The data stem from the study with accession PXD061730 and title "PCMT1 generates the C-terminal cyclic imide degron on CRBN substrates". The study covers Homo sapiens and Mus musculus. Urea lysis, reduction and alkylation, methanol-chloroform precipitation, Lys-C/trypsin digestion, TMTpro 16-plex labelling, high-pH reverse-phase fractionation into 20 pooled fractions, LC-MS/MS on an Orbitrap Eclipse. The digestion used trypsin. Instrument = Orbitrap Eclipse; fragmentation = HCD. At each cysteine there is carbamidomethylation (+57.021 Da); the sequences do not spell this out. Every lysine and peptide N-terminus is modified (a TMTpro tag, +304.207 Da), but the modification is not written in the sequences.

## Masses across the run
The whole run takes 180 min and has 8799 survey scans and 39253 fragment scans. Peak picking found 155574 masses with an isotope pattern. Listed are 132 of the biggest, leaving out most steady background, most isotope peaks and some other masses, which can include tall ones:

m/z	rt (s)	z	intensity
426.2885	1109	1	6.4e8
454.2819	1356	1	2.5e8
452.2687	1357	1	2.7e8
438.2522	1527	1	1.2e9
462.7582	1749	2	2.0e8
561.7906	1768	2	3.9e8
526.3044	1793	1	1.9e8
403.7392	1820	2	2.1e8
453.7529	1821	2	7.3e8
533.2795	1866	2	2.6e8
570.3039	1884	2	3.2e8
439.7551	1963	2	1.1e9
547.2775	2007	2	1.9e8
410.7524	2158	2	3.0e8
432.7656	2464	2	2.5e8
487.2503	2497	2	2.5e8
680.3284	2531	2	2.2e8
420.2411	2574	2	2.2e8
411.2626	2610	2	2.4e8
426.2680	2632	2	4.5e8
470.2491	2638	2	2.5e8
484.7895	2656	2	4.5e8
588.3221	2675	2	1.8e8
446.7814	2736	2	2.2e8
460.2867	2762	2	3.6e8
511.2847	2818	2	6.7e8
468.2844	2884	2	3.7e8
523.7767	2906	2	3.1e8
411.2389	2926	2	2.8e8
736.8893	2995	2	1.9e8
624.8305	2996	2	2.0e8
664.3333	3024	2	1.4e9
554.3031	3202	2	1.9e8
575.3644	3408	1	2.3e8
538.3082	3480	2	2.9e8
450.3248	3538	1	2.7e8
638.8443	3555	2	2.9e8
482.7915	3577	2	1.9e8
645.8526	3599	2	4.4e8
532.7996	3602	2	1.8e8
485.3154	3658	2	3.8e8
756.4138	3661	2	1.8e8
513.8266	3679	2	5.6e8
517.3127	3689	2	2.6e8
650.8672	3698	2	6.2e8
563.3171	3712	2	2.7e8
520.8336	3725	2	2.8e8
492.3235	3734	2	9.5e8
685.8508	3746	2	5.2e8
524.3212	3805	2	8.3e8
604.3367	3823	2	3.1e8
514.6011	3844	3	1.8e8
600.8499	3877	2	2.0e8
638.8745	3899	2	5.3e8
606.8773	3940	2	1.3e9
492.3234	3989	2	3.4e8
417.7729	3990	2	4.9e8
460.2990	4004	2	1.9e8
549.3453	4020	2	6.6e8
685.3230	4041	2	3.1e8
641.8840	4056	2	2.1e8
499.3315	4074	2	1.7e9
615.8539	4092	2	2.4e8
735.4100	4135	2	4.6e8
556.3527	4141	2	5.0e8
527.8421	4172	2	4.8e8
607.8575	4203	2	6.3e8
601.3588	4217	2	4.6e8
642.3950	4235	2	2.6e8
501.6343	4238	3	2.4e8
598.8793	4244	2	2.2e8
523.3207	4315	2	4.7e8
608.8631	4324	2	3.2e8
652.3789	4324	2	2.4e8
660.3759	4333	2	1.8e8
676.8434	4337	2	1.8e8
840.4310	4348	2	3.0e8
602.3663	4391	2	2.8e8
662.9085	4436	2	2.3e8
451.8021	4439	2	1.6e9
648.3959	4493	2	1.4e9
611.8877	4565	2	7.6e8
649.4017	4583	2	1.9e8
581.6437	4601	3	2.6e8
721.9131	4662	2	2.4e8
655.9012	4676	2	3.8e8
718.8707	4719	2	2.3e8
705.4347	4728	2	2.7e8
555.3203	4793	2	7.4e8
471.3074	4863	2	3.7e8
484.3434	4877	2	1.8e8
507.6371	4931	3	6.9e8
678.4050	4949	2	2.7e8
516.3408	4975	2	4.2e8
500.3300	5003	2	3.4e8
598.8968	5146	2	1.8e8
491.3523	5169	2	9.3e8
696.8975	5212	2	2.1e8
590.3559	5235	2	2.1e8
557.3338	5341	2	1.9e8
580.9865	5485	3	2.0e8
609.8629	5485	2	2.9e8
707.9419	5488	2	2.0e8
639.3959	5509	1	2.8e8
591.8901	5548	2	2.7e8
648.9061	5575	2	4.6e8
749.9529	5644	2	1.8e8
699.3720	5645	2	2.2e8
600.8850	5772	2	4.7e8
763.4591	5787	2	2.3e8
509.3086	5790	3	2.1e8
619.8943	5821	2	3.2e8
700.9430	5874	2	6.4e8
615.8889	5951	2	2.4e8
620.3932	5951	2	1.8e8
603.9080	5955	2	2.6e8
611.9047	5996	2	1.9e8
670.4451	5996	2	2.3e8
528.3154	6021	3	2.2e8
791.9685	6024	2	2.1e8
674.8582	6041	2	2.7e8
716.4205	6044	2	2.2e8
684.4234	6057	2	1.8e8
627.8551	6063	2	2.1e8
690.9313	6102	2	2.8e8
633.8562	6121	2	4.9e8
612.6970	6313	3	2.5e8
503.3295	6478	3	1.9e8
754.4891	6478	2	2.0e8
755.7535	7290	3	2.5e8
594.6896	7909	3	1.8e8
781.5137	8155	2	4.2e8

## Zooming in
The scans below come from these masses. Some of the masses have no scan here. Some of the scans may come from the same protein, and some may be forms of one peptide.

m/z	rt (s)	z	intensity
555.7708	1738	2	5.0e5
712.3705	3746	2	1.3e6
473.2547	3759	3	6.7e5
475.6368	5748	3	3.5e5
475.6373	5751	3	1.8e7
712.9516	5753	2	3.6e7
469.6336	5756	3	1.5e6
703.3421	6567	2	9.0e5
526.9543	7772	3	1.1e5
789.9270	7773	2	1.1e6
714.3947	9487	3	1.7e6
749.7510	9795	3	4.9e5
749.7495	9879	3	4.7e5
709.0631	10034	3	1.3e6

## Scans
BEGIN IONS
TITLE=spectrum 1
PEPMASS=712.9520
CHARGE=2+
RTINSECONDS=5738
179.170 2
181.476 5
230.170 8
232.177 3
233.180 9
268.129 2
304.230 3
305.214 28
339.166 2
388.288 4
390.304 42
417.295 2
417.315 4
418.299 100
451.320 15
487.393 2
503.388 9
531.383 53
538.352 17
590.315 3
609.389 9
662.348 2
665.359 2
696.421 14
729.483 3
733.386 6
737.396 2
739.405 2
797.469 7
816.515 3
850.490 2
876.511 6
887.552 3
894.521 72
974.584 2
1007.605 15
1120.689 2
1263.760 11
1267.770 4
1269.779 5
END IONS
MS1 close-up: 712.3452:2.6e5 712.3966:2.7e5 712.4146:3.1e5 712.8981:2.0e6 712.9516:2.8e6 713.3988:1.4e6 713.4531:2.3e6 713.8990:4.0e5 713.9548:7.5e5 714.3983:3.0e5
Rank 1: IIPTSASK
Conf.: confident
Protein: Vesicle-associated membrane protein-associated protein B (Vapb, Q9QY76)
Identified fragments: {"451.320": "y1", "538.352": "y2", "609.389": "y3", "696.421": "y4", "797.469": "y5", "894.521": "y6", "1007.605": "y7", "418.299": "b1", "531.383": "b2", "729.483": "b4", "816.515": "b5", "887.552": "b6", "974.584": "b7", "876.511": "y6-H2O", "390.304": "a1", "503.388": "a2", "305.214": "intact tag"}

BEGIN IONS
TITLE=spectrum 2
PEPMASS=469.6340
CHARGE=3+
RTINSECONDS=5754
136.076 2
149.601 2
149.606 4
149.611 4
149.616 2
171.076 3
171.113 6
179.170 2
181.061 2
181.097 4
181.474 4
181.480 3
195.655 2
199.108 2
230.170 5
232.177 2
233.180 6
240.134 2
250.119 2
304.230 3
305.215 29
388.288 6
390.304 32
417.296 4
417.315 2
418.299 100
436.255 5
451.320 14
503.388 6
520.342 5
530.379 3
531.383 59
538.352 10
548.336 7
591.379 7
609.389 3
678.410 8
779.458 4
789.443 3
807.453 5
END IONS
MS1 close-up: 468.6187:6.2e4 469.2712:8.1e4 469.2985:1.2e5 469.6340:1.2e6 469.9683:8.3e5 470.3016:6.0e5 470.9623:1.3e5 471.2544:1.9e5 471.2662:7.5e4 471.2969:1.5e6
Rank 1: not identified

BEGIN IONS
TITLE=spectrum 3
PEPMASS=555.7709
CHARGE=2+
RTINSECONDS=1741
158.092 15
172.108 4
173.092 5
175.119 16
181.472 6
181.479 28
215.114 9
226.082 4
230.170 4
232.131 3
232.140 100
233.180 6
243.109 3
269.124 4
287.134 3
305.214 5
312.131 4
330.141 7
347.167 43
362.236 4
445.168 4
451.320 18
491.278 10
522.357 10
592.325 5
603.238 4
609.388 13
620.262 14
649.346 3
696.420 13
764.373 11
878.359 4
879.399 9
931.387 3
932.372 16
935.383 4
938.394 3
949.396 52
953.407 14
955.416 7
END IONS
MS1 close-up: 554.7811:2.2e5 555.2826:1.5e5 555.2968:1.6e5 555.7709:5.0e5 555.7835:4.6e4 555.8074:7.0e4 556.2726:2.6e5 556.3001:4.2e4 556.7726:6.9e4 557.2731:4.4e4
Rank 1: GETGDDGR
Conf.: confident
Protein: Collagen alpha-3(VI) chain (Col6a3, E9PWQ3)
Identified fragments: {"175.119": "y1", "232.140": "y2", "347.167": "y3", "620.262": "y6", "362.236": "b1", "491.278": "b2", "592.325": "b3", "649.346": "b4", "764.373": "b5", "879.399": "b6", "158.092": "y1-NH3", "215.114": "y2-NH3", "330.141": "y3-NH3", "445.168": "y4-NH3", "603.238": "y6-NH3", "305.214": "intact tag"}

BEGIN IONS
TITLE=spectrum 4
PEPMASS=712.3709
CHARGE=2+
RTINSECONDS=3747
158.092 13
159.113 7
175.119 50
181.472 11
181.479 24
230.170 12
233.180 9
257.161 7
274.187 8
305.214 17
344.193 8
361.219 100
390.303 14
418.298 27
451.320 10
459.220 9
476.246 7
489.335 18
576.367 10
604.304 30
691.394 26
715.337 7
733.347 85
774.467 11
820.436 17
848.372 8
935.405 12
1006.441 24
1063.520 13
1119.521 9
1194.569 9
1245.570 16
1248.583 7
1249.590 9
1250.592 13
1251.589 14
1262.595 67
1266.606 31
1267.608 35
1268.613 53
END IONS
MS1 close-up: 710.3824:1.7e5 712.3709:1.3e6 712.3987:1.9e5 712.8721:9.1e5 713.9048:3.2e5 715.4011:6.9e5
Rank 1: LASDEQDSVR
Conf.: confident
Protein: Serine/threonine-protein phosphatase 2A 65 kDa regulatory subunit A alpha isoform (Ppp2r1a, Q76MZ3) (or a close relative)
Identified fragments: {"175.119": "y1", "274.187": "y2", "361.219": "y3", "476.246": "y4", "604.304": "y5", "733.347": "y6", "848.372": "y7", "935.405": "y8", "1006.441": "y9", "418.298": "b1", "489.335": "b2", "576.367": "b3", "691.394": "b4", "820.436": "b5", "1063.520": "b7", "158.092": "y1-NH3", "257.161": "y2-NH3", "344.193": "y3-NH3", "459.220": "y4-NH3", "715.337": "y6-H2O", "390.303": "a1", "305.214": "intact tag"}

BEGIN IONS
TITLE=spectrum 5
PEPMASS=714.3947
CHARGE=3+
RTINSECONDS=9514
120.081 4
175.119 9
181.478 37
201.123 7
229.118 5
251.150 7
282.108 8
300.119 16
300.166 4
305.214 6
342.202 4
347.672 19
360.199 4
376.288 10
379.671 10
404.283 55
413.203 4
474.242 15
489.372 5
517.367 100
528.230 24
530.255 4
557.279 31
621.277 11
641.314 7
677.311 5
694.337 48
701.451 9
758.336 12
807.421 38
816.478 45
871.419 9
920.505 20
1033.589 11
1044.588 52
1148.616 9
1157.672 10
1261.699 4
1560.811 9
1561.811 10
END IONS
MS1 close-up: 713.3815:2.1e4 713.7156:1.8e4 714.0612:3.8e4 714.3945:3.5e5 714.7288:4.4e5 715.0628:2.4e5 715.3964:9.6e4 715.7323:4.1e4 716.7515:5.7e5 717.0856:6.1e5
Rank 1: VLPSDLDLLLHM(ox)NNAR
Conf.: confident
Protein: Protein THEM6 (Them6, Q80ZW2)
Identified fragments: {"175.119": "y1", "360.199": "y3", "474.242": "y4", "621.277": "y5", "758.336": "y6", "379.671": "y6++", "871.419": "y7", "404.283": "b1", "517.367": "b2", "701.451": "b4", "816.478": "b5", "1044.588": "b7", "1157.672": "b8", "557.279": "y5-CH4SO", "694.337": "y6-CH4SO", "347.672": "y6-CH4SO++", "807.421": "y7-CH4SO", "920.505": "y8-CH4SO", "1033.589": "y9-CH4SO", "1148.616": "y10-CH4SO", "1261.699": "y11-CH4SO", "1560.811": "y14-CH4SO", "376.288": "a1", "489.372": "a2", "201.123": "DL-CO internal", "229.118": "DL internal", "251.150": "LH internal", "282.108": "PSD-H2O internal", "300.119": "PSD internal", "342.202": "LDL internal", "413.203": "LPSD internal", "528.230": "PSDLD internal", "641.314": "PSDLDL internal", "305.214": "intact tag", "1561.811": "y14-CH4SO isotope"}

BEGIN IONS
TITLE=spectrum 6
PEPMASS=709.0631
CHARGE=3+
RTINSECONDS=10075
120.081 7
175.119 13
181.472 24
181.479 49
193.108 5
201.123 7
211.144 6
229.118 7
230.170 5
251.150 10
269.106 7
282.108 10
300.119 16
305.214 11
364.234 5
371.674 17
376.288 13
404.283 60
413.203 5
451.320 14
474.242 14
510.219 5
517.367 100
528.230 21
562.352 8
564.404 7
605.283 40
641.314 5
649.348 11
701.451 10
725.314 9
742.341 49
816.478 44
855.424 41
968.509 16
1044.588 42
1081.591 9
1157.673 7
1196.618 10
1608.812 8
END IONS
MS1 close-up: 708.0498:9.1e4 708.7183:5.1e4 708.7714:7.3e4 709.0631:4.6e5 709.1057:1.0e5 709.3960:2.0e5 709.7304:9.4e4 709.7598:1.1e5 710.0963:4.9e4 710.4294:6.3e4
Compared with scan 5, this peptide measures about 15.99 Da lighter. The peaks in common include scan 5's b1, b2, b4, b5, b7, b8, y1 and y4. Shifted by that mass, divided by the ion's charge: scan 5's y5 to 605.283, y6 to 742.341, y6++ to 371.674, y7 to 855.424.
Rank 1: VLPSDLDLLLHMNNAR
Conf.: confident
Protein: Protein THEM6 (Them6, Q80ZW2)
Identified fragments: {"175.119": "y1", "474.242": "y4", "605.283": "y5", "742.341": "y6", "371.674": "y6++", "855.424": "y7", "968.509": "y8", "1081.591": "y9", "1196.618": "y10", "1608.812": "y14", "404.283": "b1", "517.367": "b2", "701.451": "b4", "816.478": "b5", "1044.588": "b7", "1157.673": "b8", "725.314": "y6-NH3", "376.288": "a1", "201.123": "DL-CO internal", "211.144": "LP internal", "229.118": "DL internal", "251.150": "LH internal", "269.106": "HM internal", "282.108": "PSD-H2O internal", "300.119": "PSD internal", "364.234": "LLH internal", "413.203": "LPSD internal", "528.230": "PSDLD internal", "641.314": "PSDLDL internal", "305.214": "intact tag"}

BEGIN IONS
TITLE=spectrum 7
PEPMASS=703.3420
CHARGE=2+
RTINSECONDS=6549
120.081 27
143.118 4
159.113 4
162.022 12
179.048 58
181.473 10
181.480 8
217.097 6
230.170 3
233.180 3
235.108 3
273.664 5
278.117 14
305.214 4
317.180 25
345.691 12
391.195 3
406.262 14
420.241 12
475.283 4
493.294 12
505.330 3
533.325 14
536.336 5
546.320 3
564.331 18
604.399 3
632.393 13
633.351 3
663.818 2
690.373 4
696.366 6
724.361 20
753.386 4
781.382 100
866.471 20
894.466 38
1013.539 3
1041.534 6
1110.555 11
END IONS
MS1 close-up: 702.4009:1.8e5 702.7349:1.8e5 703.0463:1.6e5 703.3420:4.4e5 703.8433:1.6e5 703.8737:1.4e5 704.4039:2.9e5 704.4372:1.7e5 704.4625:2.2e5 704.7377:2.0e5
Rank 1: TSACGLFSVC
Conf.: confident
Protein: Serine/threonine-protein phosphatase 2A 65 kDa regulatory subunit A alpha isoform (Ppp2r1a, Q76MZ3) (or a close relative)
Identified fragments: {"179.048": "y1", "278.117": "y2", "406.262": "b1", "493.294": "b2", "564.331": "b3", "724.361": "b4", "781.382": "b5", "894.466": "b6", "1041.534": "b7", "475.283": "b2-H2O", "546.320": "b3-H2O", "1110.555": "b8-H2O", "536.336": "a3", "696.366": "a4", "753.386": "a5", "866.471": "a6", "1013.539": "a7", "217.097": "FS-H2O internal", "235.108": "FS internal", "120.081": "F immonium", "305.214": "intact tag"}

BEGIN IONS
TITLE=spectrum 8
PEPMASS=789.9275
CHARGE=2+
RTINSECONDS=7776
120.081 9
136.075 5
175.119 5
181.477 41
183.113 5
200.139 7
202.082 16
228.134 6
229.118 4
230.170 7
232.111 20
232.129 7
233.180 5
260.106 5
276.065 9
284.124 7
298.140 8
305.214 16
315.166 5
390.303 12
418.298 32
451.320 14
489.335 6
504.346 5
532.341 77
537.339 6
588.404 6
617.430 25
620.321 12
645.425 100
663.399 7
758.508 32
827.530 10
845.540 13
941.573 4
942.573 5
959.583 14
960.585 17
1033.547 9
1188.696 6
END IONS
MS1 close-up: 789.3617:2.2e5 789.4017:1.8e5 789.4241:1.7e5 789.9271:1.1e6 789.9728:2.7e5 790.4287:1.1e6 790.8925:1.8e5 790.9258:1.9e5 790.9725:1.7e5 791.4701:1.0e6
Rank 1: LNIISNLDCVN
Conf.: confident
Protein: Serine/threonine-protein phosphatase 2A 65 kDa regulatory subunit A alpha isoform (Ppp2r1a, Q76MZ3) (or a close relative)
Identified fragments: {"232.129": "y2", "418.298": "b1", "532.341": "b2", "645.425": "b3", "758.508": "b4", "845.540": "b5", "959.583": "b6", "827.530": "b5-H2O", "941.573": "b6-H2O", "390.303": "a1", "504.346": "a2", "617.430": "a3", "200.139": "NI-CO internal", "202.082": "SN internal", "228.134": "NI internal", "229.118": "LD internal", "232.111": "CV-CO internal", "260.106": "CV internal", "276.065": "DC internal", "315.166": "ISN internal", "305.214": "intact tag", "942.573": "b6-H2O isotope", "960.585": "b6 isotope"}

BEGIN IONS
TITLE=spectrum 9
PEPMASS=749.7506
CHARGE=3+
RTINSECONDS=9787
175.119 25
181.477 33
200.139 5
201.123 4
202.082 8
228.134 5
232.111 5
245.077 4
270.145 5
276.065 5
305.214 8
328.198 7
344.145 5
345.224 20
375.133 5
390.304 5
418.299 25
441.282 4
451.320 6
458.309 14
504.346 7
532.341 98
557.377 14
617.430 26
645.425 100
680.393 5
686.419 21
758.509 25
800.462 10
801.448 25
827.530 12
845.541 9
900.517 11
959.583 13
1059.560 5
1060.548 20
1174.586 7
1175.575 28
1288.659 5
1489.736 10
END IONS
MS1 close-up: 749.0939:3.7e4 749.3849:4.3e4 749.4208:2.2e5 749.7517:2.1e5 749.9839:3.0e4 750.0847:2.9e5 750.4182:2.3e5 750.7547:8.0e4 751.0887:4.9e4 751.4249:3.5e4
Against scan 8, this peptide measures about 668.39 Da heavier. Shared peaks include scan 8's b1, b2, b3, b4, b5 and b6. Shifted by that mass: that scan's y2 to 900.517 (y8 here).
Rank 1: LNIISNLDCVN(deam)EVIGIR
Conf.: confident
Protein: Serine/threonine-protein phosphatase 2A 65 kDa regulatory subunit A alpha isoform (Ppp2r1a, Q76MZ3) (or a close relative)
Identified fragments: {"175.119": "y1", "345.224": "y3", "458.309": "y4", "557.377": "y5", "686.419": "y6", "801.448": "y7", "900.517": "y8", "1060.548": "y9", "1175.575": "y10", "1288.659": "y11", "1489.736": "y13", "418.299": "b1", "532.341": "b2", "645.425": "b3", "758.509": "b4", "845.541": "b5", "959.583": "b6", "328.198": "y3-NH3", "441.282": "y4-NH3", "827.530": "b5-H2O", "390.304": "a1", "504.346": "a2", "617.430": "a3", "200.139": "NI-CO internal", "201.123": "IS internal", "202.082": "SN internal", "228.134": "NI internal", "245.077": "N(deam)E internal", "276.065": "DC internal", "344.145": "VN(deam)E internal", "375.133": "DCV internal", "305.214": "intact tag"}

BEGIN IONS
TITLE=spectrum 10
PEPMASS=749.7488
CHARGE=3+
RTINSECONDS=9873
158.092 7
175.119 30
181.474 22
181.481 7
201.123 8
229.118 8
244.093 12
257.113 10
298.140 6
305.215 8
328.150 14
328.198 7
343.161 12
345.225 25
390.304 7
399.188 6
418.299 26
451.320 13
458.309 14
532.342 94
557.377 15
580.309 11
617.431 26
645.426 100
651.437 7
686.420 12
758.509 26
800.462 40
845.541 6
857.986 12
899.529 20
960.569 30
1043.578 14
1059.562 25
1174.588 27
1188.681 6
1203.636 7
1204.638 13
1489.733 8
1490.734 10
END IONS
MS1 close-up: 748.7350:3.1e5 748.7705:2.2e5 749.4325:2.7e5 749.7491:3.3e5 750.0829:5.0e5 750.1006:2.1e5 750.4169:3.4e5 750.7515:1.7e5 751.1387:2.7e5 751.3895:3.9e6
Same precursor as scan 9. A modification may sit on another residue here, which would move the fragments between the two sites. Shared peaks include scan 9's b4, b5, y1, y3, y4, y5, y6 and y13.
Rank 1: LNIISN(deam)LDCVNEVIGIR
Conf.: confident
Protein: Serine/threonine-protein phosphatase 2A 65 kDa regulatory subunit A alpha isoform (Ppp2r1a, Q76MZ3) (or a close relative)
Identified fragments: {"175.119": "y1", "345.225": "y3", "458.309": "y4", "557.377": "y5", "686.420": "y6", "800.462": "y7", "899.529": "y8", "1059.562": "y9", "1174.588": "y10", "1489.733": "y13", "418.299": "b1", "532.342": "b2", "645.426": "b3", "758.509": "b4", "845.541": "b5", "960.569": "b6", "1188.681": "b8", "158.092": "y1-NH3", "328.198": "y3-NH3", "390.304": "a1", "617.431": "a3", "201.123": "IS internal", "229.118": "N(deam)L internal", "244.093": "NE internal", "343.161": "VNE internal", "305.215": "intact tag", "1490.734": "y13 isotope"}

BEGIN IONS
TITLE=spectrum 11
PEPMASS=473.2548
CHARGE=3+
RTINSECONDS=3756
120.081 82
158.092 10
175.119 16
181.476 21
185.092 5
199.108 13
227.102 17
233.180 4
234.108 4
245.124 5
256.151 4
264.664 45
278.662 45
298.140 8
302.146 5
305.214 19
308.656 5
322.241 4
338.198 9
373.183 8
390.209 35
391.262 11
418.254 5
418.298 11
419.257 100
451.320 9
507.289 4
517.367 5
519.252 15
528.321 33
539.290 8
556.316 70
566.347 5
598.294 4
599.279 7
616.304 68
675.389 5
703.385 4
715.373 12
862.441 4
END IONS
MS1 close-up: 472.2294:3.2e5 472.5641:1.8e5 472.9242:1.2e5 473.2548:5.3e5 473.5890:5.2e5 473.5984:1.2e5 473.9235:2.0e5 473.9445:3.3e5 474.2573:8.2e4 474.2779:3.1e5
Rank 1: NHFVPEAGSR
Conf.: confident
Protein: Collagen alpha-3(VI) chain (Col6a3, E9PWQ3)
Identified fragments: {"175.119": "y1", "390.209": "y4", "519.252": "y5", "616.304": "y6", "308.656": "y6++", "715.373": "y7", "862.441": "y8", "419.257": "b1", "556.316": "b2", "278.662": "b2++", "703.385": "b3", "158.092": "y1-NH3", "245.124": "y2-NH3", "302.146": "y3-NH3", "373.183": "y4-NH3", "598.294": "y6-H2O", "599.279": "y6-NH3", "539.290": "b2-NH3", "391.262": "a1", "528.321": "a2", "675.389": "a3", "199.108": "PE-CO internal", "227.102": "PE internal", "298.140": "PEA internal", "120.081": "F immonium", "305.214": "intact tag"}

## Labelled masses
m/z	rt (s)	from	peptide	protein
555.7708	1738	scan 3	GETGDDGR	Col6a3
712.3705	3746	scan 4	LASDEQDSVR	Ppp2r1a (or a close relative)
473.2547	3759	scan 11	NHFVPEAGSR	Col6a3
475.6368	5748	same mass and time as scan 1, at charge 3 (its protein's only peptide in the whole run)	IIPTSASK	Vapb (rests on one peptide)
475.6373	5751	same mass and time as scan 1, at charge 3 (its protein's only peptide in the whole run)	IIPTSASK	Vapb (rests on one peptide)
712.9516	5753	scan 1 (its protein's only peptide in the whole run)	IIPTSASK	Vapb (rests on one peptide)
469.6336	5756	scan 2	unassigned	-
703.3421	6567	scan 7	TSACGLFSVC	Ppp2r1a (or a close relative)
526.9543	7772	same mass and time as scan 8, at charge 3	LNIISNLDCVN	Ppp2r1a (or a close relative)
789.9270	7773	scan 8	LNIISNLDCVN	Ppp2r1a (or a close relative)
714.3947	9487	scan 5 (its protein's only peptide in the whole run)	VLPSDLDLLLHM(ox)NNAR	Them6 (rests on one peptide)
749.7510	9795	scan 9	LNIISNLDCVN(deam)EVIGIR	Ppp2r1a (or a close relative)
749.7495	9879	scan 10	LNIISN(deam)LDCVNEVIGIR	Ppp2r1a (or a close relative)
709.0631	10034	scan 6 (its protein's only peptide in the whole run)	VLPSDLDLLLHMNNAR	Them6 (rests on one peptide)

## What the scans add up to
- Scans 3 and 11: 2 peptides of Collagen alpha-3(VI) chain (Col6a3, E9PWQ3). These scans cover residues 1726-1735 and 2288-2295 of its 3284 residues.
- Scans 4, 7, 8, 9 and 10: 4 peptides of Serine/threonine-protein phosphatase 2A 65 kDa regulatory subunit A alpha isoform (Ppp2r1a, Q76MZ3). These scans cover residues 145-154, 212-221 and 382-398 of its 589 residues. Each could also come from a close relative.